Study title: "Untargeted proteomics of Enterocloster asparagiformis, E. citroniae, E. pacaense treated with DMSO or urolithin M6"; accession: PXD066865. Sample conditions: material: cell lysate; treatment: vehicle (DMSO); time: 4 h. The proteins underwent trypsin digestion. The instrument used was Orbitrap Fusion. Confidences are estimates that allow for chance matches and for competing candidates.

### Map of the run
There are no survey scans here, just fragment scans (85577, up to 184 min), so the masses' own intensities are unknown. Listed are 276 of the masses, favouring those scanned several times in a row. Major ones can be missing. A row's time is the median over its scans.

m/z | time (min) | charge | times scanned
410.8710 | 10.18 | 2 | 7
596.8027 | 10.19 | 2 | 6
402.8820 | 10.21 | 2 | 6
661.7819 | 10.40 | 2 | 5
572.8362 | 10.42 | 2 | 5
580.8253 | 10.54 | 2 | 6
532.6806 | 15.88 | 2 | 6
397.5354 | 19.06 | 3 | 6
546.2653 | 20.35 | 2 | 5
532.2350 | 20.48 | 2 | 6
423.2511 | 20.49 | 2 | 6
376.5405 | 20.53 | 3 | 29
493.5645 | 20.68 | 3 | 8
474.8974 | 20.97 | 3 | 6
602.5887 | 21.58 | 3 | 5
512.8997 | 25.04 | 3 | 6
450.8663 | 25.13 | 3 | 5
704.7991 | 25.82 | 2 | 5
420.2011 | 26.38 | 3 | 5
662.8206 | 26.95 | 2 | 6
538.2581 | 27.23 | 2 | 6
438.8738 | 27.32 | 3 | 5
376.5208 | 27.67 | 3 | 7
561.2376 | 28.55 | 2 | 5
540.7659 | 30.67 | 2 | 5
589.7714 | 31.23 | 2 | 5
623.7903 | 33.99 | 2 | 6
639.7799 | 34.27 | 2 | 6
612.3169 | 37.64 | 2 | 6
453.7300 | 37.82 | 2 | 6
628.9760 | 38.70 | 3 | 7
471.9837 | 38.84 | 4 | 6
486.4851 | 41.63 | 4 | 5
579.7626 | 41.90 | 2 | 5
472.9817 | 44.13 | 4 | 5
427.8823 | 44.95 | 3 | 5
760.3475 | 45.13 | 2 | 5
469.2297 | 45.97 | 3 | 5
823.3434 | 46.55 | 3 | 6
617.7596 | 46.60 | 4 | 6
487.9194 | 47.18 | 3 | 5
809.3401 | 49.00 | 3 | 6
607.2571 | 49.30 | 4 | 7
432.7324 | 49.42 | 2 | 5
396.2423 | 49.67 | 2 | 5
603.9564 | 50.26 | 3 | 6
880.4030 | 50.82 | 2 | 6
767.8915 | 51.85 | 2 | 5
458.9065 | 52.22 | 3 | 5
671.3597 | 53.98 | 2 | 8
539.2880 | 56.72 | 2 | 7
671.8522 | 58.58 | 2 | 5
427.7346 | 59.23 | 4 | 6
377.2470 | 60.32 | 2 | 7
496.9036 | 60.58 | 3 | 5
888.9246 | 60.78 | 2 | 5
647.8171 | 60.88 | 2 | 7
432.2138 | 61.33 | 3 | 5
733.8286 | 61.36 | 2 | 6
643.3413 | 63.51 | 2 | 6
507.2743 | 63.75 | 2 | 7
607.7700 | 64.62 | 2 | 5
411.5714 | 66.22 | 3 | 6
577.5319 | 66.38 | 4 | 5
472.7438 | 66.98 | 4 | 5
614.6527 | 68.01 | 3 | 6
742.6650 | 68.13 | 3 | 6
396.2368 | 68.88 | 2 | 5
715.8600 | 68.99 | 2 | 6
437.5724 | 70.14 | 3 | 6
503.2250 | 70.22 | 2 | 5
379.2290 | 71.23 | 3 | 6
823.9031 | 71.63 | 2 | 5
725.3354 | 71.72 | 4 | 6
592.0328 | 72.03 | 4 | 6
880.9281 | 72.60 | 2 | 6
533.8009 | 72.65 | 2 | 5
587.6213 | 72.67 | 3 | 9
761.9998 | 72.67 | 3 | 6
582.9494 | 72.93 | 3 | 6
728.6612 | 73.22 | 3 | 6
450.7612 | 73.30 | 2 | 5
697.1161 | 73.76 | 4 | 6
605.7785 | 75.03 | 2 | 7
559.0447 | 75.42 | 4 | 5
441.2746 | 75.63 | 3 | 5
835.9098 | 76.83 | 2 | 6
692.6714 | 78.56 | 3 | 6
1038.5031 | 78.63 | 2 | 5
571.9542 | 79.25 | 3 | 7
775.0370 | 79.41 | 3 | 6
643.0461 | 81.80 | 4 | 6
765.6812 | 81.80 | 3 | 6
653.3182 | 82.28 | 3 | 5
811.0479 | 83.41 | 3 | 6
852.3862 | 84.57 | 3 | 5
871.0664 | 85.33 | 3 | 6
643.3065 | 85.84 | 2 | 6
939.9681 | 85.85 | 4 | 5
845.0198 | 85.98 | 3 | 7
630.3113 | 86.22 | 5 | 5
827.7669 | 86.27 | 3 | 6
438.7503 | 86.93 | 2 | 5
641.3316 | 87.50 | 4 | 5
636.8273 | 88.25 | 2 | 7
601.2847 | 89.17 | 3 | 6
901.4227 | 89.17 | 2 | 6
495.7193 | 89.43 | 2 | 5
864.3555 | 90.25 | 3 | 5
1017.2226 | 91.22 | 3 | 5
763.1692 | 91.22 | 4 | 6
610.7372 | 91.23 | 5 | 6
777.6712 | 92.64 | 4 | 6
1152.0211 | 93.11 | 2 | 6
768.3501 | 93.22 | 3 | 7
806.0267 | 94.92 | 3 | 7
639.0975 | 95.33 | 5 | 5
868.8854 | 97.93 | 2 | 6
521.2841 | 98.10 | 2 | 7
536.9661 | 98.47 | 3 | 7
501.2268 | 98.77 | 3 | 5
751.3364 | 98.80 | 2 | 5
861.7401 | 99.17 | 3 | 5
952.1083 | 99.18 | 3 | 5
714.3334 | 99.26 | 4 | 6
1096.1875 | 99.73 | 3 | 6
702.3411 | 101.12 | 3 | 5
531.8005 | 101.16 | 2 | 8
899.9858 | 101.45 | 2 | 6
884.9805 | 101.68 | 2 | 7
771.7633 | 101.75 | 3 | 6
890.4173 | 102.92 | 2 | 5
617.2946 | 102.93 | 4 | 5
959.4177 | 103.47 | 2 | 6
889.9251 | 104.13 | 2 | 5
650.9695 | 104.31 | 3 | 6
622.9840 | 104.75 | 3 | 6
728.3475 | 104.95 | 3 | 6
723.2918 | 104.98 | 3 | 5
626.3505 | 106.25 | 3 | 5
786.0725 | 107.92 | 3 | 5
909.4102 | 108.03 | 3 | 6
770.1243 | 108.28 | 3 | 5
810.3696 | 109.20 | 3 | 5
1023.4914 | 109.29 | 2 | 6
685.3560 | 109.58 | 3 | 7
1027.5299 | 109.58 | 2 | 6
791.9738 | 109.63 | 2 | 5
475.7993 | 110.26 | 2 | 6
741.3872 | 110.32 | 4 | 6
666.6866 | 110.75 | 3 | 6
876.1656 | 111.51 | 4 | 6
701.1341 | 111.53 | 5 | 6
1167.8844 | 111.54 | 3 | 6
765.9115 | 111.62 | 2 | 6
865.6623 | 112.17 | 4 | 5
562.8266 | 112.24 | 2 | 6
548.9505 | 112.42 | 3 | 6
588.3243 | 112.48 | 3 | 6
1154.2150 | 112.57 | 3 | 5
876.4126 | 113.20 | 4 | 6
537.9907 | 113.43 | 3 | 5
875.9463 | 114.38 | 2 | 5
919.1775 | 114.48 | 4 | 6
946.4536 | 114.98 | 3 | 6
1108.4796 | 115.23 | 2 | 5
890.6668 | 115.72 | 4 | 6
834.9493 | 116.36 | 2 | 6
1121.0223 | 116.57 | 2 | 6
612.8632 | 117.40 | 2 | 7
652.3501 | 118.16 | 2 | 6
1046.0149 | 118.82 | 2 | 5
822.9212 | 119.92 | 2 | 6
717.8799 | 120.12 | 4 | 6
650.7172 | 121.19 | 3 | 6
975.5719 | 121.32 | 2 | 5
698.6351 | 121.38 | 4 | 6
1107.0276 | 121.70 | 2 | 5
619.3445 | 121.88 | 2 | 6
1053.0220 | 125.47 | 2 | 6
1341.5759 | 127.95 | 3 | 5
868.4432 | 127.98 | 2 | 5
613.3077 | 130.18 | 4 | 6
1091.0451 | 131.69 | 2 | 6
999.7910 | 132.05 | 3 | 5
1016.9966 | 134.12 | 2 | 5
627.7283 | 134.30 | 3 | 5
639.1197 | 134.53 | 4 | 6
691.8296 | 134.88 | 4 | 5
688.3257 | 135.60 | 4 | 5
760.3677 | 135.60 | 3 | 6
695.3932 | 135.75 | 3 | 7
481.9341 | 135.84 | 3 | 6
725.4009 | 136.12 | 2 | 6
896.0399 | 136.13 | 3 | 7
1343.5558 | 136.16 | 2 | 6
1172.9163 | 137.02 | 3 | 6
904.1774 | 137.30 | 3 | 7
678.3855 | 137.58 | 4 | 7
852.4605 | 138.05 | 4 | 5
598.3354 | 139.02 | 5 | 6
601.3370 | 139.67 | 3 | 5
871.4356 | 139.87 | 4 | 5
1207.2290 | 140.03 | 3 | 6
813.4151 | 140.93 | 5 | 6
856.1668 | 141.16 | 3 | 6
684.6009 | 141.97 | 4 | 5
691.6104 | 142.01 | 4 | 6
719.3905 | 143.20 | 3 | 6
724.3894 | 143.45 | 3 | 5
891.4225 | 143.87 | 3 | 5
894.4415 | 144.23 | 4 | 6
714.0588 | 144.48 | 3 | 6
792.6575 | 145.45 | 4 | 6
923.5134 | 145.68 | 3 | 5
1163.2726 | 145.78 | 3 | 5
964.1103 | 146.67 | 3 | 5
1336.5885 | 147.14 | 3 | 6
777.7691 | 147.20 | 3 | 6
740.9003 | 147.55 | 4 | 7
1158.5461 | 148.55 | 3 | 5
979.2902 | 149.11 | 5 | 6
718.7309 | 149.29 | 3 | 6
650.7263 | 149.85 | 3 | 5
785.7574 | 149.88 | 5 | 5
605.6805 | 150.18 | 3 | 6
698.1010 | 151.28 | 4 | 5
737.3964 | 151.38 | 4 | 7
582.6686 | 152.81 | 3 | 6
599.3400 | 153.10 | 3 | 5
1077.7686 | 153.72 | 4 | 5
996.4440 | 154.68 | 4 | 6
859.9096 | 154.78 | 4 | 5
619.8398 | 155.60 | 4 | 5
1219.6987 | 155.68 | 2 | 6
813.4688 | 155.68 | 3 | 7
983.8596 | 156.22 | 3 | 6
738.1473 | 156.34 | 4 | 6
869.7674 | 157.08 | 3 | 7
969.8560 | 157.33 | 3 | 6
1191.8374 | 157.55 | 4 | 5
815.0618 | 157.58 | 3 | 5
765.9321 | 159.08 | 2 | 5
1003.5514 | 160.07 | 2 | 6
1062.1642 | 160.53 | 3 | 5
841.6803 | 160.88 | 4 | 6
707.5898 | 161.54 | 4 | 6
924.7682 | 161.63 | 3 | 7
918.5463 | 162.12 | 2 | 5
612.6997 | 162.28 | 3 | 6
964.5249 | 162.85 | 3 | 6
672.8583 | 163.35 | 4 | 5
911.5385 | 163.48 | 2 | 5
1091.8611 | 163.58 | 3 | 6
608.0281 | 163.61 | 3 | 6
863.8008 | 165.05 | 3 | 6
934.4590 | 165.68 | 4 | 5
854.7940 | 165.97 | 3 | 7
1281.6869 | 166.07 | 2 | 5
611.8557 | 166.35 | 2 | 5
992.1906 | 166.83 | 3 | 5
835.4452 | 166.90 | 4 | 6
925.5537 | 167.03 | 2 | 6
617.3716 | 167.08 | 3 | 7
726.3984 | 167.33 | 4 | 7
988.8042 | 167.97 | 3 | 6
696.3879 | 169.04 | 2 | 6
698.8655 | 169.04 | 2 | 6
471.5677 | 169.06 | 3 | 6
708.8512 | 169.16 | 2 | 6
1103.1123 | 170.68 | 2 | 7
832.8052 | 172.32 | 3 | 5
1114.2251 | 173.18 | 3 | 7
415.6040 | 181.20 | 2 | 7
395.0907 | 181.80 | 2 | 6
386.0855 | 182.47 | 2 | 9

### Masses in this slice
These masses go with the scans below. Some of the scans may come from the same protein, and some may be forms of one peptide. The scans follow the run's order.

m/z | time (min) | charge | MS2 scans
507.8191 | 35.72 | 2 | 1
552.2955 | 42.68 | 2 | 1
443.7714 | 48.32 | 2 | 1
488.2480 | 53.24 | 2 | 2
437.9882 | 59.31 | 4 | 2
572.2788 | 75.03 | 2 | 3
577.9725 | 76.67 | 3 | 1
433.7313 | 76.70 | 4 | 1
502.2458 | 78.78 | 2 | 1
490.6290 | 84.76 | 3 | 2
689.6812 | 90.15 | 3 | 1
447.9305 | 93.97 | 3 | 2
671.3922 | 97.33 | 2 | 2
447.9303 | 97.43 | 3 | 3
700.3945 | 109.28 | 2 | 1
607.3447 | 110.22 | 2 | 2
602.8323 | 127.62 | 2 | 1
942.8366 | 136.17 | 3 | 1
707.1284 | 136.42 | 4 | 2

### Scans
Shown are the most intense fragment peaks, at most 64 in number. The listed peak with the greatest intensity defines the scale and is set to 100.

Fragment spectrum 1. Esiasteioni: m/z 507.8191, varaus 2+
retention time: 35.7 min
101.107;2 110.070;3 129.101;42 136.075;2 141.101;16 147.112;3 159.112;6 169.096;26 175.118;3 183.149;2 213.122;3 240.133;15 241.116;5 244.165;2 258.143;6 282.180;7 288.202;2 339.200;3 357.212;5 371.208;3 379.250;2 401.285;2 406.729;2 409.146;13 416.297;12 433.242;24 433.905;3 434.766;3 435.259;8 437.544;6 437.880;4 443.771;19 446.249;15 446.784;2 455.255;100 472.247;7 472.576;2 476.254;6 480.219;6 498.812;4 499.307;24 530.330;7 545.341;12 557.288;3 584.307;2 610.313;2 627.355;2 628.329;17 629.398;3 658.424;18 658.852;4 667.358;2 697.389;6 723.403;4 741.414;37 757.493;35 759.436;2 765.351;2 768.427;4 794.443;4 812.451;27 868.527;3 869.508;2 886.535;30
Annotation: 147.11 [y1]; 416.30 [y3]; 545.34 [y4]; 658.42 [y5]; 757.49 [y6]; 379.25 [y6²⁺]; 886.54 [y7]; 443.77 [y7²⁺]; 258.14 [b2]; 357.21 [b3]; 868.53 [b7]; 434.77 [b7²⁺]; 129.10 [y1-H2O]; 869.51 [y7-NH3]; 435.26 [y7-NH3²⁺]; 240.13 [b2-H2O]; 241.12 [b2-NH3]; 339.20 [b3-H2O]; 101.11 [a1]; 498.81 [parent-H2O²⁺]; 499.31 [parent-NH3²⁺]
Assignment: KEVIELRK
Certainty: confident, 99%

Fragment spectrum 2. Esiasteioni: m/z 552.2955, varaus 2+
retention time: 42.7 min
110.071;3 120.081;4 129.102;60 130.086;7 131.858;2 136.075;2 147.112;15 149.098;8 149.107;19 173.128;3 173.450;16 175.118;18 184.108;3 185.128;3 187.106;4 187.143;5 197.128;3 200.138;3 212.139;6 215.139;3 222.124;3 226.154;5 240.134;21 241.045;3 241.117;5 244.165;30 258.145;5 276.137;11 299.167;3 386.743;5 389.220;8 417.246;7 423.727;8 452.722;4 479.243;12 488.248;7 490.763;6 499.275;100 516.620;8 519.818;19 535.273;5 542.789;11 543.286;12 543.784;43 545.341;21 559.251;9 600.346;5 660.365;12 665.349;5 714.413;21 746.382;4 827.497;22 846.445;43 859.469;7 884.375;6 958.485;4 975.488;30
Annotation: 175.12 [y1]; 417.25 [y3]; 545.34 [y4]; 660.37 [y5]; 846.45 [y6]; 423.73 [y6²⁺]; 975.49 [y7]; 488.25 [y7²⁺]; 258.15 [b2]; 559.25 [b4]; 479.24 [y7-H2O²⁺]; 240.13 [b2-H2O]; 241.12 [b2-NH3]; 543.29 [parent-H2O²⁺]; 543.78 [parent-NH3²⁺]
Assignment: KEWDKLER
Certainty: confident, 99%

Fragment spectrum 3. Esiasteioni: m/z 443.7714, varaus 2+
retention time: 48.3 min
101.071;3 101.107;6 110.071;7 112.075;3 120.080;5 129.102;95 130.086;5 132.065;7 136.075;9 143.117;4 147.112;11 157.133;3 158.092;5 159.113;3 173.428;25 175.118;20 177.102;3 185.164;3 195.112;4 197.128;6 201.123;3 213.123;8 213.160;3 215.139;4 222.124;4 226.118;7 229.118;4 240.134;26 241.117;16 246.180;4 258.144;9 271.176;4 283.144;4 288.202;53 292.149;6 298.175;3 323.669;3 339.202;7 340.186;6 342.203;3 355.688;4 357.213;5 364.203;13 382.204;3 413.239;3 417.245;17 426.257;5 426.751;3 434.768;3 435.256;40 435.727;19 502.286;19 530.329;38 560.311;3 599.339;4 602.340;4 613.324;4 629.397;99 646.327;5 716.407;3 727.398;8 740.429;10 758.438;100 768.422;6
Compared with scan 1, the neutral mass is about 128.10 Da lighter. Recurring here: that scan's b2 and b3. Moved by the same mass: that scan's y3 to 288.20 (y2 here), y4 to 417.25 (y3 here), y5 to 530.33 (y4 here), y6 to 629.40 (y5 here), y7 to 758.44 (y6 here).
Annotation: 175.12 [y1]; 288.20 [y2]; 417.25 [y3]; 530.33 [y4]; 629.40 [y5]; 758.44 [y6]; 258.14 [b2]; 357.21 [b3]; 599.34 [b5]; 158.09 [y1-NH3]; 271.18 [y2-NH3]; 740.43 [y6-H2O]; 240.13 [b2-H2O]; 241.12 [b2-NH3]; 339.20 [b3-H2O]; 340.19 [b3-NH3]; 101.11 [a1]; 434.77 [parent-H2O²⁺]; 435.26 [parent-NH3²⁺]; 185.16 [internal VI-CO]; 201.12 [internal EV-CO]; 213.16 [internal VI]; 229.12 [internal EV]; 342.20 [internal EVI]
Assignment: KEVIELR
Certainty: confident, 99%

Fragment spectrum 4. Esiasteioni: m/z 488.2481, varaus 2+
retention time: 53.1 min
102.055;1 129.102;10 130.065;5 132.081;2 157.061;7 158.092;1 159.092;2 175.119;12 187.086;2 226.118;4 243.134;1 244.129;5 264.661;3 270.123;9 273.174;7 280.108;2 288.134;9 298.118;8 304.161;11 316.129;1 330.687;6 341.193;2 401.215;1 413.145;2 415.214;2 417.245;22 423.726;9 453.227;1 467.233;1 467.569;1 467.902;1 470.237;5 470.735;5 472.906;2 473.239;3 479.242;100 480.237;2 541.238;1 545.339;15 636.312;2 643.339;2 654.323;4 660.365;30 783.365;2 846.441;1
Against scan 2, this peptide measures about 128.09 Da lighter. Recurring here: scan 2's y1, y3, y4, y5, y6 and y6²⁺.
Annotation: 175.12 [y1]; 304.16 [y2]; 417.25 [y3]; 545.34 [y4]; 273.17 [y4²⁺]; 660.37 [y5]; 330.69 [y5²⁺]; 846.44 [y6]; 423.73 [y6²⁺]; 316.13 [b2]; 158.09 [y1-NH3]; 264.66 [y4-NH3²⁺]; 643.34 [y5-NH3]; 415.21 [y6-NH3²⁺]; 298.12 [b2-H2O]; 413.15 [b3-H2O]; 541.24 [b4-H2O]; 654.32 [b5-H2O]; 783.37 [b6-H2O]; 102.06 [a1]; 288.13 [a2]; 479.24 [parent-H2O²⁺]; 243.13 [internal LE]; 244.13 [internal DK]; 159.09 [W immonium]
Assignment: EWDKLER
Certainty: confident, 99%

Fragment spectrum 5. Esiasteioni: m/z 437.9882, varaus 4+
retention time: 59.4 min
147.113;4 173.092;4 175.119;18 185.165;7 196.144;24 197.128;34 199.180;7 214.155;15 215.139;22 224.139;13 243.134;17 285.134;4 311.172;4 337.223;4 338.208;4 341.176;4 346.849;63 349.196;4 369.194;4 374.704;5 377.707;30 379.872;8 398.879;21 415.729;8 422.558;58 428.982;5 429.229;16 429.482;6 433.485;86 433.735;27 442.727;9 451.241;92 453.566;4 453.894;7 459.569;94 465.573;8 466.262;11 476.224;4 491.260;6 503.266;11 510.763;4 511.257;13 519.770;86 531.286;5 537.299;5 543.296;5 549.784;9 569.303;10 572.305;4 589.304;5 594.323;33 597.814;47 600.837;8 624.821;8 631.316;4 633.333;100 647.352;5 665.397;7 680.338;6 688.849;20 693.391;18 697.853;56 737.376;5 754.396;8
Annotation: 175.12 [y1]; 349.20 [y5²⁺]; 377.71 [y6²⁺]; 451.24 [y7²⁺]; 519.77 [y8²⁺]; 346.85 [y8³⁺]; 569.30 [y9²⁺]; 379.87 [y9³⁺]; 597.81 [y10²⁺]; 398.88 [y10³⁺]; 633.33 [y11²⁺]; 422.56 [y11³⁺]; 697.85 [y12²⁺]; 465.57 [y12³⁺]; 503.27 [y13³⁺]; 543.30 [y4-NH3]; 737.38 [y6-NH3]; 369.19 [y6-NH3²⁺]; 442.73 [y7-NH3²⁺]; 510.76 [y8-H2O²⁺]; 511.26 [y8-NH3²⁺]; 589.30 [y10-NH3²⁺]; 624.82 [y11-NH3²⁺]; 688.85 [y12-H2O²⁺]; 224.14 [b2-H2O]; 337.22 [b3-H2O]; 338.21 [b3-NH3]; 466.26 [b4-H2O]; 537.30 [b5-H2O]; 594.32 [b6-H2O]; 693.39 [b7-H2O]; 415.73 [b8-H2O²⁺]; 214.16 [a2]; 433.49 [parent-H2O⁴⁺]; 433.74 [parent-NH3⁴⁺]; 215.14 [internal LE-CO]; 243.13 [internal LE]; 285.13 [internal HF]
Assignment: QLLEAGVHFGHQTRR
Certainty: confident, 99%

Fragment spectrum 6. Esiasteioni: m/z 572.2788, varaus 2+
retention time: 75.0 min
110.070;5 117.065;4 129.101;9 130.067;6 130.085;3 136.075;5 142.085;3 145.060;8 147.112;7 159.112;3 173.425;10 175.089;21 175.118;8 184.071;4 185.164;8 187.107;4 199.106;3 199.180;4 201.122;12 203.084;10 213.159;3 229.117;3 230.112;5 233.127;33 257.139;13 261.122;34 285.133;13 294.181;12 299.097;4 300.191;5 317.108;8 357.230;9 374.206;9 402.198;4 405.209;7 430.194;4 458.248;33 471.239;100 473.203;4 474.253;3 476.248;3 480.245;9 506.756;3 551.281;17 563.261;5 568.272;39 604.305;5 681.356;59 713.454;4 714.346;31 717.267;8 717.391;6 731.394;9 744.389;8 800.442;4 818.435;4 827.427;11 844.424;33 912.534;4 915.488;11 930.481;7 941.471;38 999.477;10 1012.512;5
Annotation: 175.12 [y1]; 405.21 [y3]; 568.27 [y4]; 681.36 [y5]; 844.42 [y6]; 941.47 [y7]; 471.24 [y7²⁺]; 1012.51 [y8]; 506.76 [y8²⁺]; 203.08 [b2]; 175.09 [a2]; 233.13 [internal PY-CO]; 261.12 [internal PY]; 374.21 [internal PYI]; 136.08 [Y immonium]
Assignment: MAPYIYTER
Certainty: confident, 99%

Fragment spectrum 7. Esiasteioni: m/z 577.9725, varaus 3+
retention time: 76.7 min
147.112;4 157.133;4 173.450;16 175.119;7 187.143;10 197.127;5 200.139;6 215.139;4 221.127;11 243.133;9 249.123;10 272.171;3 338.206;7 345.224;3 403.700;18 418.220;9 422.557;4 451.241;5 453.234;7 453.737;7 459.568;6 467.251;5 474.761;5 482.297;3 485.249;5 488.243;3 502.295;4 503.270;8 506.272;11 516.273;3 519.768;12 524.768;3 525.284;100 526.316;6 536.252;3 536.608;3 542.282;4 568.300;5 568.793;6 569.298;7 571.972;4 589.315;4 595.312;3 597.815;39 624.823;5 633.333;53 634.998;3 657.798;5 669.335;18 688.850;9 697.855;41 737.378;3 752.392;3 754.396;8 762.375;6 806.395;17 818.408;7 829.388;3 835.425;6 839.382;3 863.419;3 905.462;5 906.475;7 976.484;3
Compared with scan 5, the neutral mass is about 17.03 Da lighter. Shared peaks include that scan's y1, y7²⁺, y8²⁺, y9²⁺, y10²⁺, y11²⁺, y12²⁺ and y13³⁺.
Annotation: 175.12 [y1]; 754.40 [y6]; 451.24 [y7²⁺]; 519.77 [y8²⁺]; 569.30 [y9²⁺]; 597.82 [y10²⁺]; 633.33 [y11²⁺]; 697.86 [y12²⁺]; 503.27 [y13³⁺]; 338.21 [b3]; 467.25 [b4]; 595.31 [b6]; 737.38 [y6-NH3]; 624.82 [y11-NH3²⁺]; 688.85 [y12-H2O²⁺]; 197.13 [a2]; 571.97 [parent-H2O³⁺]
Assignment: (pyro)-QLLEAGVHFGHQTRR
Certainty: confident, 99%

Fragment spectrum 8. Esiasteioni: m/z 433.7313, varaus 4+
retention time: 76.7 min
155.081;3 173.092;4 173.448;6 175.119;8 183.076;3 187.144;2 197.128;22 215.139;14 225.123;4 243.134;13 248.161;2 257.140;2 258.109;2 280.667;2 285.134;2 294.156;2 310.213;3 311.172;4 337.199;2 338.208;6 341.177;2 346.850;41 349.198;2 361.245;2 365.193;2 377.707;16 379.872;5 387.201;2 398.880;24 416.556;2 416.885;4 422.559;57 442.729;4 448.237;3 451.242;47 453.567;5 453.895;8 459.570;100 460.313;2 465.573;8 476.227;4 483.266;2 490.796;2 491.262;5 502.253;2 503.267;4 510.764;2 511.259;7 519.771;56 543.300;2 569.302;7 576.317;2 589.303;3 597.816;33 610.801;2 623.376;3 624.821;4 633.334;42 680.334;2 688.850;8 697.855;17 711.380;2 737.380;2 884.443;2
The same neutral mass as scan 7, in a different charge state and at about the same time. Shared peaks include that scan's y1, y7²⁺, y8²⁺, y9²⁺, y10²⁺, y11²⁺, y12²⁺ and y13³⁺.
Annotation: 175.12 [y1]; 280.67 [y4²⁺]; 349.20 [y5²⁺]; 377.71 [y6²⁺]; 451.24 [y7²⁺]; 519.77 [y8²⁺]; 346.85 [y8³⁺]; 569.30 [y9²⁺]; 379.87 [y9³⁺]; 597.82 [y10²⁺]; 398.88 [y10³⁺]; 633.33 [y11²⁺]; 422.56 [y11³⁺]; 697.86 [y12²⁺]; 465.57 [y12³⁺]; 503.27 [y13³⁺]; 225.12 [b2]; 338.21 [b3]; 543.30 [y4-NH3]; 737.38 [y6-NH3]; 884.44 [y7-NH3]; 442.73 [y7-NH3²⁺]; 510.76 [y8-H2O²⁺]; 511.26 [y8-NH3²⁺]; 589.30 [y10-NH3²⁺]; 624.82 [y11-NH3²⁺]; 688.85 [y12-H2O²⁺]; 197.13 [a2]; 310.21 [a3]; 215.14 [internal LE-CO]; 243.13 [internal LE]; 257.14 [internal HF-CO]; 258.11 [internal EAG]; 285.13 [internal HF]; 294.16 [internal GVH]; 365.19 [internal AGVH]
Assignment: (pyro)-QLLEAGVHFGHQTRR
Certainty: confident, 99%
Probably co-isolated: KFTAQVYVLTK, 3+, precursor 433.26. Ions: 248.16 [y2]; 361.25 [y3]; 460.31 [y4]; 576.32 [b5]; 623.38 [y5]

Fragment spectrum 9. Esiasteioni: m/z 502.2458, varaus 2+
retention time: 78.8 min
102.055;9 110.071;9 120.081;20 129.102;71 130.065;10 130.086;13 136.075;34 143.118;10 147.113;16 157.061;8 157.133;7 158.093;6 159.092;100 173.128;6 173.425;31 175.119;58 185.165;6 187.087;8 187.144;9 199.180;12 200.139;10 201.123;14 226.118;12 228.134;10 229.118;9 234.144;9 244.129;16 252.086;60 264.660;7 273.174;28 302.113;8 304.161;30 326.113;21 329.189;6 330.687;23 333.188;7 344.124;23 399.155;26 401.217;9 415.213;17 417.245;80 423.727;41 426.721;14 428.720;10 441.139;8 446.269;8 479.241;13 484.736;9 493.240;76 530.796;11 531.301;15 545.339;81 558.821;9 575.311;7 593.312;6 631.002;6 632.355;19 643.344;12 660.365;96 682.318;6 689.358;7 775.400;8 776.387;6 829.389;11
Relative to scan 4, the neutral mass is about 28.00 Da heavier. Shared peaks include scan 4's y1, y2, y3, y4, y4²⁺, y5, y5²⁺ and y6²⁺. Moved by the same mass: that scan's b2 to 344.12.
Annotation: 175.12 [y1]; 304.16 [y2]; 417.25 [y3]; 545.34 [y4]; 273.17 [y4²⁺]; 660.37 [y5]; 330.69 [y5²⁺]; 423.73 [y6²⁺]; 344.12 [b2]; 158.09 [y1-NH3]; 264.66 [y4-NH3²⁺]; 643.34 [y5-NH3]; 415.21 [y6-NH3²⁺]; 326.11 [b2-H2O]; 441.14 [b3-H2O]; 682.32 [b5-H2O]; 493.24 [parent-H2O²⁺]; 244.13 [internal DK]; 302.11 [internal WD]; 102.06 [E immonium]; 159.09 [W immonium]
Assignment: (fo)-EWDKLER
Certainty: probable, 85%

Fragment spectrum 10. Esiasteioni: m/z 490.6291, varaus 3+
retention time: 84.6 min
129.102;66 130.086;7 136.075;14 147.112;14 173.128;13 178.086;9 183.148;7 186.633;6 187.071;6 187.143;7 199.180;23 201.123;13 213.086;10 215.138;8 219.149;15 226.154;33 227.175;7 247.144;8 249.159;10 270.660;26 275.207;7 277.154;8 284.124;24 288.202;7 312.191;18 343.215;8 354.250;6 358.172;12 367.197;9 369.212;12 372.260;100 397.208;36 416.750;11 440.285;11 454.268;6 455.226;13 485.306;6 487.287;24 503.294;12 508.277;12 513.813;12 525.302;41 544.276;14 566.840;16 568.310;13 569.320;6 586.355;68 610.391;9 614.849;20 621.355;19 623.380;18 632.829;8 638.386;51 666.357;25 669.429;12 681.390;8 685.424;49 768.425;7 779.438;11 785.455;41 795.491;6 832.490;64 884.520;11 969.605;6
Annotation: 147.11 [y1]; 275.21 [y2]; 372.26 [y3]; 186.63 [y3²⁺]; 487.29 [y4]; 586.36 [y5]; 685.42 [y6]; 343.22 [y6²⁺]; 832.49 [y7]; 416.75 [y7²⁺]; 614.85 [y11²⁺]; 454.27 [b4]; 525.30 [b5]; 638.39 [b6]; 785.46 [b7]; 884.52 [b8]; 129.10 [y1-H2O]; 130.09 [y1-NH3]; 354.25 [y3-H2O]; 508.28 [b5-NH3]; 621.36 [b6-NH3]; 768.43 [b7-NH3]; 610.39 [a6]; 187.07 [internal DA]; 213.09 [internal PD]; 219.15 [internal FV-CO]; 226.15 [internal PK]; 247.14 [internal FV]; 284.12 [internal PDA]; 397.21 [internal LPDA]; 544.28 [internal PDAIF]
Assignment: KLPDAIFVVDPKK
Certainty: confident, 99%

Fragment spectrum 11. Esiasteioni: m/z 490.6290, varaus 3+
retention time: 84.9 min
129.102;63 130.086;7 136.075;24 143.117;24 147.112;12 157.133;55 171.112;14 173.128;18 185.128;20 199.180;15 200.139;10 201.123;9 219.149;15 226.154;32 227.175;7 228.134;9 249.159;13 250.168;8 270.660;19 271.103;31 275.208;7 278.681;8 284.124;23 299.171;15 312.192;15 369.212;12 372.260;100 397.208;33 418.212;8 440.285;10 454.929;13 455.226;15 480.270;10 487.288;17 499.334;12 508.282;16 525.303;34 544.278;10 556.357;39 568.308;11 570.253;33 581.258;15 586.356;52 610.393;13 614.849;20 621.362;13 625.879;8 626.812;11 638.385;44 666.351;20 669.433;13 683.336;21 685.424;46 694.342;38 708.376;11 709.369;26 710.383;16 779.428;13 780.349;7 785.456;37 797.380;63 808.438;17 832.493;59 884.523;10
The same precursor as scan 10 and at about the same time. Recurring here: scan 10's y1, y2, y3, y4, y5, y6, y7 and y11²⁺.
Annotation: 147.11 [y1]; 275.21 [y2]; 372.26 [y3]; 487.29 [y4]; 586.36 [y5]; 685.42 [y6]; 832.49 [y7]; 614.85 [y11²⁺]; 525.30 [b5]; 638.39 [b6]; 785.46 [b7]; 884.52 [b8]; 129.10 [y1-H2O]; 130.09 [y1-NH3]; 508.28 [b5-NH3]; 621.36 [b6-NH3]; 610.39 [a6]; 284.12 [internal PDA]; 397.21 [internal LPDA]; 544.28 [internal PDAIF]
Assignment: KLPDAIFVVDPKK
Certainty: confident, 99%

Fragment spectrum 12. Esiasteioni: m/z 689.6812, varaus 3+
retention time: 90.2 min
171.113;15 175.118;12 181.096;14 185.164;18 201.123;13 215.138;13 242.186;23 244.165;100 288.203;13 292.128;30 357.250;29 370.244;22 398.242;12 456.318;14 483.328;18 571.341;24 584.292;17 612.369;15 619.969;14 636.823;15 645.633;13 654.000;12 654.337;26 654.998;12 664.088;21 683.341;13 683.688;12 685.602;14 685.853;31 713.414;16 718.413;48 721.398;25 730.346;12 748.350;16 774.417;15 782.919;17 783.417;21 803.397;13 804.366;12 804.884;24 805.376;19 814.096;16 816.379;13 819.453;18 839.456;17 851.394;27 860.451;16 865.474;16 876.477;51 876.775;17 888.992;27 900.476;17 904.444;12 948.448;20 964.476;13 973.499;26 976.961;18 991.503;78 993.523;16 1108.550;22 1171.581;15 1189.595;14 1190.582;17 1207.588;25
Annotation: 244.17 [y2]; 357.25 [y3]; 456.32 [y4]; 571.34 [y5]; 718.41 [y6]; 819.45 [y7]; 876.48 [y8]; 991.50 [y9]; 1207.59 [y11]; 242.19 [b2]; 370.24 [b3]; 483.33 [b4]; 612.37 [b5]; 713.41 [b6]; 860.45 [b7]; 973.50 [y9-H2O]; 683.69 [parent-H2O³⁺]
Assignment: LKQIETM(ox)SEDGTFDVLPK
Certainty: confident, 99%

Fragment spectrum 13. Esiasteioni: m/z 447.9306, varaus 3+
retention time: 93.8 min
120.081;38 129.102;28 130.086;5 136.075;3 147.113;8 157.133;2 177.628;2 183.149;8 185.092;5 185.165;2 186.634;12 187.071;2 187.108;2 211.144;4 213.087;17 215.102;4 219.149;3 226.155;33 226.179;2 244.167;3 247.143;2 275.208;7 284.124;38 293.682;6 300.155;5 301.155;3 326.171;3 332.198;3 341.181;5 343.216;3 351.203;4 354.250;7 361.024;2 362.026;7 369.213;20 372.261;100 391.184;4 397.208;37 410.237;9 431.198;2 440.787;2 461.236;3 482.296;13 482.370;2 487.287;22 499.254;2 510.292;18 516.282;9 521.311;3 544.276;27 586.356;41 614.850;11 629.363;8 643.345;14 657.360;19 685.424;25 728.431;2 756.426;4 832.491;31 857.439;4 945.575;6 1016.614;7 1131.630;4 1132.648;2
Compared with scan 11, the neutral mass is about 128.10 Da lighter. The peaks in common include that scan's y1, y2, y3, y4, y5, y6, y7 and y11²⁺. Shifted by that mass: scan 11's b5 to 397.21 (b4 here), b6 to 510.29 (b5 here), b7 to 657.36 (b6 here), b8 to 756.43 (b7 here).
Annotation: 147.11 [y1]; 275.21 [y2]; 372.26 [y3]; 186.63 [y3²⁺]; 487.29 [y4]; 586.36 [y5]; 293.68 [y5²⁺]; 685.42 [y6]; 343.22 [y6²⁺]; 832.49 [y7]; 945.58 [y8]; 1016.61 [y9]; 1131.63 [y10]; 614.85 [y11²⁺]; 410.24 [y11³⁺]; 211.14 [b2]; 326.17 [b3]; 397.21 [b4]; 510.29 [b5]; 657.36 [b6]; 756.43 [b7]; 129.10 [y1-H2O]; 130.09 [y1-NH3]; 354.25 [y3-H2O]; 183.15 [a2]; 369.21 [a4]; 482.30 [a5]; 629.36 [a6]; 728.43 [a7]; 185.09 [internal PD-CO]; 187.07 [internal DA]; 187.11 [internal VD-CO]; 213.09 [internal PD]; 215.10 [internal VD]; 219.15 [internal FV-CO]; 226.16 [internal PK]; 247.14 [internal FV]; 284.12 [internal PDA]; 300.16 [internal DAI]; 332.20 [internal AIF]; 341.18 [internal DPK]; 461.24 [internal FVVD]; 544.28 [internal PDAIF]; 643.35 [internal PDAIFV]; 120.08 [F immonium]
Assignment: LPDAIFVVDPKK
Certainty: confident, 99%

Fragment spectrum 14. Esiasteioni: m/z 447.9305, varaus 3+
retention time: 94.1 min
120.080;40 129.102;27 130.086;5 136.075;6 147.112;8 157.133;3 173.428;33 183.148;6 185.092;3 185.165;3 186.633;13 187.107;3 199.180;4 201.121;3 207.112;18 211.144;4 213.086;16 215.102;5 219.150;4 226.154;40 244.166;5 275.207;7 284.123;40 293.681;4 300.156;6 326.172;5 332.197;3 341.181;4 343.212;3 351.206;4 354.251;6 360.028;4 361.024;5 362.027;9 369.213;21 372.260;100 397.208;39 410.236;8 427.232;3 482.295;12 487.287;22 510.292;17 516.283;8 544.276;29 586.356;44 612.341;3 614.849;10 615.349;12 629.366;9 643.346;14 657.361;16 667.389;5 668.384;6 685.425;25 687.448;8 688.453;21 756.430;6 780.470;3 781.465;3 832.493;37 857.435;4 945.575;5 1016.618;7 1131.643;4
The same precursor as scan 13 and at about the same time. Shared peaks include that scan's y6, y6²⁺, y7, y8, y9, y10, y11²⁺ and y11³⁺.
Annotation: 147.11 [y1]; 275.21 [y2]; 372.26 [y3]; 186.63 [y3²⁺]; 487.29 [y4]; 586.36 [y5]; 293.68 [y5²⁺]; 685.43 [y6]; 343.21 [y6²⁺]; 832.49 [y7]; 945.58 [y8]; 1016.62 [y9]; 1131.64 [y10]; 614.85 [y11²⁺]; 410.24 [y11³⁺]; 211.14 [b2]; 326.17 [b3]; 397.21 [b4]; 510.29 [b5]; 657.36 [b6]; 756.43 [b7]; 129.10 [y1-H2O]; 130.09 [y1-NH3]; 354.25 [y3-H2O]; 183.15 [a2]; 369.21 [a4]; 482.30 [a5]; 629.37 [a6]; 185.09 [internal PD-CO]; 187.11 [internal VD-CO]; 213.09 [internal PD]; 215.10 [internal VD]; 226.15 [internal PK]; 284.12 [internal PDA]; 300.16 [internal DAI]; 332.20 [internal AIF]; 341.18 [internal DPK]; 544.28 [internal PDAIF]; 643.35 [internal PDAIFV]; 120.08 [F immonium]; 615.35 [y11²⁺+i]
Assignment: LPDAIFVVDPKK
Certainty: confident, 99%

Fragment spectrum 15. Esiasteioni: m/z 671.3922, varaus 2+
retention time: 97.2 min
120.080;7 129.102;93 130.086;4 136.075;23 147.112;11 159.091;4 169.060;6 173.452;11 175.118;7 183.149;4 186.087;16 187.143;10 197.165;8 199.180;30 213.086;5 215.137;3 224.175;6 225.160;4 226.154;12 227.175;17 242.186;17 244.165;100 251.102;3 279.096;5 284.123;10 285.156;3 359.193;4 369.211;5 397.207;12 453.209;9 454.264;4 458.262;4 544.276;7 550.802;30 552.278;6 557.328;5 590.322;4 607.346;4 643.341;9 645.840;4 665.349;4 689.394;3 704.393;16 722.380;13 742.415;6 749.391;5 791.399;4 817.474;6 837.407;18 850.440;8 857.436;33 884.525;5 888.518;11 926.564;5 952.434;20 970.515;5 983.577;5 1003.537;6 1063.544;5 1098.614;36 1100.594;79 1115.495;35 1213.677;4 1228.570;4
Against scan 11, this peptide measures about 128.10 Da lighter. Shared peaks include that scan's b8 and y1. Shifted by that mass: that scan's y3 to 244.17 (y2 here), y4 to 359.19 (y3 here), y5 to 458.26 (y4 here), y6 to 557.33 (y5 here), y7 to 704.39 (y6 here).
Annotation: 147.11 [y1]; 244.17 [y2]; 359.19 [y3]; 458.26 [y4]; 557.33 [y5]; 704.39 [y6]; 817.47 [y7]; 888.52 [y8]; 1003.54 [y9]; 1100.59 [y10]; 550.80 [y10²⁺]; 1213.68 [y11]; 607.35 [y11²⁺]; 242.19 [b2]; 454.26 [b4]; 884.53 [b8]; 1098.61 [b10]; 129.10 [y1-H2O]; 130.09 [y1-NH3]; 226.15 [y2-H2O]; 224.18 [b2-H2O]; 225.16 [b2-NH3]; 213.09 [internal PD]; 284.12 [internal PDA]; 397.21 [internal LPDA]; 544.28 [internal PDAIF]; 643.34 [internal PDAIFV]; 120.08 [F immonium]
Assignment: KLPDAIFVVDPK
Certainty: confident, 99%

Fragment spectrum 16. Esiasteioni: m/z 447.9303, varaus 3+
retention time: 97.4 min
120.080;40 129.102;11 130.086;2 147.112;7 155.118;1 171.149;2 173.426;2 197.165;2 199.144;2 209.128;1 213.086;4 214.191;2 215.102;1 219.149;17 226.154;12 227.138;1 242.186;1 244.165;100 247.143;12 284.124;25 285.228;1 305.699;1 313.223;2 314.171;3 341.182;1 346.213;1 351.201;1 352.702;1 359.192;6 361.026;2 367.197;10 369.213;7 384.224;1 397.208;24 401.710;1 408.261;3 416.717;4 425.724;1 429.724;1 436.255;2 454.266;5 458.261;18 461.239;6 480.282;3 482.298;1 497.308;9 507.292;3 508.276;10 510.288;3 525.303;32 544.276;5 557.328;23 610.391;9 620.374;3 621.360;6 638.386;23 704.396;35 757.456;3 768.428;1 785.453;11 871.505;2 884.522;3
Same neutral mass as scan 15, in a different charge state and at about the same time. Shared peaks include scan 15's b4, b8, y1, y2, y3, y4, y5 and y6.
Annotation: 147.11 [y1]; 244.17 [y2]; 359.19 [y3]; 458.26 [y4]; 557.33 [y5]; 704.40 [y6]; 352.70 [y6²⁺]; 242.19 [b2]; 454.27 [b4]; 525.30 [b5]; 638.39 [b6]; 785.45 [b7]; 884.52 [b8]; 129.10 [y1-H2O]; 130.09 [y1-NH3]; 226.15 [y2-H2O]; 227.14 [y2-NH3]; 341.18 [y3-H2O]; 436.26 [b4-H2O]; 507.29 [b5-H2O]; 508.28 [b5-NH3]; 620.37 [b6-H2O]; 621.36 [b6-NH3]; 768.43 [b7-NH3]; 384.22 [b7-H2O²⁺]; 214.19 [a2]; 497.31 [a5]; 610.39 [a6]; 757.46 [a7]; 171.15 [internal VV-CO]; 199.14 [internal VV]; 213.09 [internal PD]; 215.10 [internal VD]; 219.15 [internal FV-CO]; 247.14 [internal FV]; 284.12 [internal PDA]; 314.17 [internal VVD]; 346.21 [internal FVV]; 397.21 [internal LPDA]; 461.24 [internal FVVD]; 544.28 [internal PDAIF]; 120.08 [F immonium]
Assignment: KLPDAIFVVDPK
Certainty: confident, 99%

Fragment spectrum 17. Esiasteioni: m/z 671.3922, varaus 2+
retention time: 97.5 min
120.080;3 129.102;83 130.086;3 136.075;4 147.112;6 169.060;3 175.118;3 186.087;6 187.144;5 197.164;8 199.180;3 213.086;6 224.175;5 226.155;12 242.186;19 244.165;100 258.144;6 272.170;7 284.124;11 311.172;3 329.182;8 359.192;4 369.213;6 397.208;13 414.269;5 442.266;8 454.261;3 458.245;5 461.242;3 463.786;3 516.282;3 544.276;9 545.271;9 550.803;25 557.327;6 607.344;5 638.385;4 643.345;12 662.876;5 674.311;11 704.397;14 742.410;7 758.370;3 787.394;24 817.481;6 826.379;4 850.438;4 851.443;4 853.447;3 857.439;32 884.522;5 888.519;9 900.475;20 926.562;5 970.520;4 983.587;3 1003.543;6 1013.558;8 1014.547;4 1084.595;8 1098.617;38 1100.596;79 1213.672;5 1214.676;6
The same precursor as scan 15 and at about the same time. The peaks in common include that scan's y6, y7, y8, y9, y10, y10²⁺, y11 and y11²⁺.
Annotation: 147.11 [y1]; 244.17 [y2]; 359.19 [y3]; 557.33 [y5]; 704.40 [y6]; 817.48 [y7]; 888.52 [y8]; 1003.54 [y9]; 1100.60 [y10]; 550.80 [y10²⁺]; 1213.67 [y11]; 607.34 [y11²⁺]; 242.19 [b2]; 454.26 [b4]; 638.39 [b6]; 884.52 [b8]; 983.59 [b9]; 1098.62 [b10]; 129.10 [y1-H2O]; 130.09 [y1-NH3]; 226.16 [y2-H2O]; 224.18 [b2-H2O]; 662.88 [parent-NH3²⁺]; 213.09 [internal PD]; 284.12 [internal PDA]; 397.21 [internal LPDA]; 461.24 [internal FVVD]; 544.28 [internal PDAIF]; 643.35 [internal PDAIFV]; 120.08 [F immonium]; 1214.68 [y11+i]
Assignment: KLPDAIFVVDPK
Certainty: confident, 99%

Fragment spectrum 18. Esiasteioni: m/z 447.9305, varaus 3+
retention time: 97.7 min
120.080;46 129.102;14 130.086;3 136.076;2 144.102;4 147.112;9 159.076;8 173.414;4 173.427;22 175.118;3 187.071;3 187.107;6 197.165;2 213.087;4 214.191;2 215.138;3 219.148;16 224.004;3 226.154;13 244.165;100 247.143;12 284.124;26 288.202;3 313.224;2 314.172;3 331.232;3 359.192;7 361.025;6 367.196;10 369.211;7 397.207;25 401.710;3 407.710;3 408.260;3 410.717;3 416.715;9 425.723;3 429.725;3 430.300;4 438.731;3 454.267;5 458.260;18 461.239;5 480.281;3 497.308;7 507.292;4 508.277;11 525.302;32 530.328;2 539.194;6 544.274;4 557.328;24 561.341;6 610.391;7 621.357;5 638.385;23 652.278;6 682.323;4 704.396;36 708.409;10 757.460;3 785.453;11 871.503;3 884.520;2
The same neutral mass as scan 15, in a different charge state. Shared peaks include that scan's b4, b8, y1, y2, y3, y4, y5 and y6.
Annotation: 147.11 [y1]; 244.17 [y2]; 359.19 [y3]; 458.26 [y4]; 557.33 [y5]; 704.40 [y6]; 454.27 [b4]; 525.30 [b5]; 638.39 [b6]; 785.45 [b7]; 884.52 [b8]; 129.10 [y1-H2O]; 130.09 [y1-NH3]; 226.15 [y2-H2O]; 507.29 [b5-H2O]; 508.28 [b5-NH3]; 621.36 [b6-NH3]; 214.19 [a2]; 497.31 [a5]; 610.39 [a6]; 757.46 [a7]; 159.08 [internal DA-CO]; 187.07 [internal DA]; 213.09 [internal PD]; 219.15 [internal FV-CO]; 247.14 [internal FV]; 284.12 [internal PDA]; 314.17 [internal VVD]; 397.21 [internal LPDA]; 461.24 [internal FVVD]; 544.27 [internal PDAIF]; 120.08 [F immonium]
Assignment: KLPDAIFVVDPK
Certainty: confident, 99%

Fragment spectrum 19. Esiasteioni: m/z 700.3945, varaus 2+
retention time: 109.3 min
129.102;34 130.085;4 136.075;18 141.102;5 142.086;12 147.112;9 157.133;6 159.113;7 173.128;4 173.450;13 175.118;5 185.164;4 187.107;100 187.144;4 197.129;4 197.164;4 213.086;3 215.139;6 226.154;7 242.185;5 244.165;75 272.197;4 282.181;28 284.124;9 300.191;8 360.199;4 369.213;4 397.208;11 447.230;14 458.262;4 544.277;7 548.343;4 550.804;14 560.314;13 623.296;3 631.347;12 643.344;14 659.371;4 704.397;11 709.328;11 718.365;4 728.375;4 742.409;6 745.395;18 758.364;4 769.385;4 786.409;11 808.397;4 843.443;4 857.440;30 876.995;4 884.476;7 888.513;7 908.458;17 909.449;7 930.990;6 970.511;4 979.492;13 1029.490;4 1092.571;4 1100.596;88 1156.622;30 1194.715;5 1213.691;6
Against scan 15, this peptide measures about 58.00 Da heavier. Shared peaks include scan 15's y1, y2, y4, y6, y8, y10, y10²⁺ and y11. Shifted by that mass: that scan's b2 to 300.19, b10 to 1156.62.
Annotation: 147.11 [y1]; 244.17 [y2]; 458.26 [y4]; 704.40 [y6]; 888.51 [y8]; 1100.60 [y10]; 550.80 [y10²⁺]; 1213.69 [y11]; 300.19 [b2]; 1156.62 [b10]; 129.10 [y1-H2O]; 130.09 [y1-NH3]; 226.15 [y2-H2O]; 282.18 [b2-H2O]; 159.11 [a1]; 272.20 [a2]; 284.12 [internal PDA]; 397.21 [internal LPDA]; 544.28 [internal PDAIF]; 643.34 [internal PDAIFV]
Assignment: K(cm)LPDAIFVVDPK
Certainty: likely, 75%

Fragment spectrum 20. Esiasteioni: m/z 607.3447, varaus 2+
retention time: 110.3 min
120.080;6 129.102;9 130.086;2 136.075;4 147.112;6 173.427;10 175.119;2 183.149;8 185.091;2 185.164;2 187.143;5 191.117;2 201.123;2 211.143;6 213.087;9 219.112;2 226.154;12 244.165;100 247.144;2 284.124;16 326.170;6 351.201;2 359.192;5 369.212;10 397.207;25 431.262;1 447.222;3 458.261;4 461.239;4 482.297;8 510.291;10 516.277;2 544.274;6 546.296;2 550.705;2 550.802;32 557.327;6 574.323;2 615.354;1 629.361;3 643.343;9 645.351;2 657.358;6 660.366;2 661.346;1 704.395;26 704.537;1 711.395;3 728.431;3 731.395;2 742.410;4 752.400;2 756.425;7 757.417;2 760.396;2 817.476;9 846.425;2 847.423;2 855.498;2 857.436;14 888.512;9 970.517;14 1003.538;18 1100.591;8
Compared with scan 16, this peptide measures about 128.09 Da lighter. Recurring here: that scan's y1, y2, y3, y4, y5 and y6. Shifted by that mass: that scan's b4 to 326.17 (b3 here), b5 to 397.21 (b4 here), b6 to 510.29 (b5 here), b7 to 657.36 (b6 here), b8 to 756.43 (b7 here).
Annotation: 147.11 [y1]; 244.17 [y2]; 359.19 [y3]; 458.26 [y4]; 557.33 [y5]; 704.40 [y6]; 817.48 [y7]; 888.51 [y8]; 1003.54 [y9]; 1100.59 [y10]; 550.80 [y10²⁺]; 211.14 [b2]; 326.17 [b3]; 397.21 [b4]; 510.29 [b5]; 657.36 [b6]; 756.43 [b7]; 855.50 [b8]; 970.52 [b9]; 129.10 [y1-H2O]; 130.09 [y1-NH3]; 226.15 [y2-H2O]; 183.15 [a2]; 369.21 [a4]; 482.30 [a5]; 629.36 [a6]; 728.43 [a7]; 185.09 [internal PD-CO]; 213.09 [internal PD]; 247.14 [internal FV]; 284.12 [internal PDA]; 431.26 [internal AIFV]; 447.22 [internal DAIF]; 461.24 [internal FVVD]; 544.27 [internal PDAIF]; 643.34 [internal PDAIFV]; 120.08 [F immonium]
Assignment: LPDAIFVVDPK
Certainty: confident, 99%

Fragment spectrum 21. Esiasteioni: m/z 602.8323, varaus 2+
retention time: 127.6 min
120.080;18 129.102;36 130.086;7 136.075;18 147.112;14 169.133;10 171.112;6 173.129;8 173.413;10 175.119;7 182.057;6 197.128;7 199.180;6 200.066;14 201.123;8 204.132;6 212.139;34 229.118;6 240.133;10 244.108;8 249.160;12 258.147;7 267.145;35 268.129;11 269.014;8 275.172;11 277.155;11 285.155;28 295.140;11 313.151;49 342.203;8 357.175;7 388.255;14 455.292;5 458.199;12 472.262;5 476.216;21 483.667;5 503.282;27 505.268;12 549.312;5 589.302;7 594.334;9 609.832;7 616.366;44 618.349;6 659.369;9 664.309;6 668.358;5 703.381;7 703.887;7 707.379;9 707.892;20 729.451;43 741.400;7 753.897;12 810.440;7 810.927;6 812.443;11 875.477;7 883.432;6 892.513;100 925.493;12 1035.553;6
Annotation: 147.11 [y1]; 275.17 [y2]; 388.26 [y3]; 503.28 [y4]; 616.37 [y5]; 729.45 [y6]; 892.51 [y7]; 200.07 [b2]; 313.15 [b3]; 476.22 [b4]; 589.30 [b5]; 129.10 [y1-H2O]; 130.09 [y1-NH3]; 258.15 [y2-NH3]; 182.06 [b2-H2O]; 295.14 [b3-H2O]; 458.20 [b4-H2O]; 285.16 [a3]; 171.11 [internal GI]; 201.12 [internal ID-CO]; 229.12 [internal ID]; 249.16 [internal IY-CO]; 277.16 [internal IY]; 342.20 [internal IID]; 357.18 [internal DLQ]; 505.27 [internal YIID]; 136.08 [Y immonium]
Assignment: (fo)-NGIYIIDLQK
Certainty: probable, 85%

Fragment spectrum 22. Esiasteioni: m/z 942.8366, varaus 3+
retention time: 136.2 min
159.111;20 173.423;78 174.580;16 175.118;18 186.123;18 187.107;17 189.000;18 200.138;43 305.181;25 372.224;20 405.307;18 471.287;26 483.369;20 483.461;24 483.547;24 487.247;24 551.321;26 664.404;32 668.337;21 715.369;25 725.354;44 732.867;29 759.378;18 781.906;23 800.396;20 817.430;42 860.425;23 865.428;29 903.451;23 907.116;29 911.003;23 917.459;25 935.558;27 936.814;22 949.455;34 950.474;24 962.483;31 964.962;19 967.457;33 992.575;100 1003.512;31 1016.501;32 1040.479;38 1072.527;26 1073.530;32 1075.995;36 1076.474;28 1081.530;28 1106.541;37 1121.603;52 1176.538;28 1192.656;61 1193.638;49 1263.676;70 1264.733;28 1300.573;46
Annotation: 305.18 [y3]; 551.32 [y5]; 664.40 [y6]; 935.56 [y9]; 992.58 [y10]; 1121.60 [y11]; 1192.66 [y12]; 1263.68 [y13]; 187.11 [b2]; 372.22 [b4]; 471.29 [b5]; 715.37 [b7]; 949.46 [b9]; 725.35 [b14²⁺]; 781.91 [b15²⁺]; 817.43 [b16²⁺]; 917.46 [b18²⁺]; 1016.50 [b21-NH3²⁺]; 1072.53 [b22-H2O²⁺]; 159.11 [a2]; 936.81 [parent-NH3³⁺]; 186.12 [internal GK]; 200.14 [internal KA]
Assignment: SVGKVDEAYKAVSDIAAEGGTILFVGTK isolated at M+1
Certainty: confident, 99%

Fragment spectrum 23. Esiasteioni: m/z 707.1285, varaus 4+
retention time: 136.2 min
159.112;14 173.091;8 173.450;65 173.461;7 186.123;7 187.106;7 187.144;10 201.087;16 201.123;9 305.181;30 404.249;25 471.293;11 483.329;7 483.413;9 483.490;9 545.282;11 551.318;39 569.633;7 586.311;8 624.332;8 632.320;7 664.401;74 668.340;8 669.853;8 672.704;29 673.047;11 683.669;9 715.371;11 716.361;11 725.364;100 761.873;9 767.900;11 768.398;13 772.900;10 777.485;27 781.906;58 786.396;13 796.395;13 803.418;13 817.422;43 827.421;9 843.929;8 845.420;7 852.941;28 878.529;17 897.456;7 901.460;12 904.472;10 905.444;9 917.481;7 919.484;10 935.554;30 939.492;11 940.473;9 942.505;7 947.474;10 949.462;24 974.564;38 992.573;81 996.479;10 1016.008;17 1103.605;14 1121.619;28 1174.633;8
Annotation: 305.18 [y3]; 404.25 [y4]; 551.32 [y5]; 664.40 [y6]; 777.49 [y7]; 878.53 [y8]; 935.55 [y9]; 992.57 [y10]; 1121.62 [y11]; 187.11 [b2]; 471.29 [b5]; 586.31 [b6]; 786.40 [b8]; 949.46 [b9]; 624.33 [b12²⁺]; 725.36 [b14²⁺]; 781.91 [b15²⁺]; 817.42 [b16²⁺]; 545.28 [b16³⁺]; 852.94 [b17²⁺]; 683.67 [b21³⁺]; 974.56 [y10-H2O]; 1103.61 [y11-H2O]; 1174.63 [y12-H2O]; 716.36 [b14-H2O²⁺]; 772.90 [b15-H2O²⁺]; 843.93 [b17-H2O²⁺]; 1016.01 [b21-H2O²⁺]; 159.11 [a2]; 942.51 [parent³⁺]; 173.09 [internal EA-CO]; 186.12 [internal GK]; 201.09 [internal EA]
Assignment: SVGKVDEAYKAVSDIAAEGGTILFVGTK
Certainty: confident, 99%

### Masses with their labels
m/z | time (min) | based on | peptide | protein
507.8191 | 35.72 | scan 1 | KEVIELRK | a variant or close relative of rpsB
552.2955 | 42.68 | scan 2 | KEWDKLER | a variant or close relative of rpsB
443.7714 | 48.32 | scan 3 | KEVIELR | a variant or close relative of rpsB
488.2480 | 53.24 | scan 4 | EWDKLER | a variant or close relative of rpsB
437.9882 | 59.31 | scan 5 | QLLEAGVHFGHQTRR | rpsB
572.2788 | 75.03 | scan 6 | MAPYIYTER | rpsB
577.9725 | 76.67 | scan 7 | (pyro)-QLLEAGVHFGHQTRR | rpsB
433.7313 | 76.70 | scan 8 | (pyro)-QLLEAGVHFGHQTRR | rpsB
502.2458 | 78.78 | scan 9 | (fo)-EWDKLER | a variant or close relative of rpsB
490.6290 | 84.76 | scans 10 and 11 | KLPDAIFVVDPKK | a variant or close relative of rpsB
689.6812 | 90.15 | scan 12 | LKQIETM(ox)SEDGTFDVLPK | a variant or close relative of rpsB
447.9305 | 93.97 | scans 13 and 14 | LPDAIFVVDPKK | a variant or close relative of rpsB
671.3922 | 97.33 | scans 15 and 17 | KLPDAIFVVDPK | a variant or close relative of rpsB
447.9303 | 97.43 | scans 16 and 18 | KLPDAIFVVDPK | a variant or close relative of rpsB
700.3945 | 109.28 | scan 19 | K(cm)LPDAIFVVDPK (uncertain) | a variant or close relative of rpsB, if the peptide is right
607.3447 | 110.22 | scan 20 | LPDAIFVVDPK | a variant or close relative of rpsB
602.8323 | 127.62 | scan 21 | (fo)-NGIYIIDLQK | rpsB
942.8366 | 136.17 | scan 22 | SVGKVDEAYKAVSDIAAEGGTILFVGTK isolated at M+1 | rpsB
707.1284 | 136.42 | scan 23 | SVGKVDEAYKAVSDIAAEGGTILFVGTK | rpsB

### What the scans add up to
- Scans 1, 2, 3, 4, 5, 6, 7, 8, 9, 10, 11, 12, 13, 14, 15, 16, 17, 18, 20, 21, 22 and 23: 13 peptides of Small ribosomal subunit protein uS2 (rpsB, A0A3E2VI30, Enterocloster citroniae) or of its close relatives. Scan 19 may belong here too.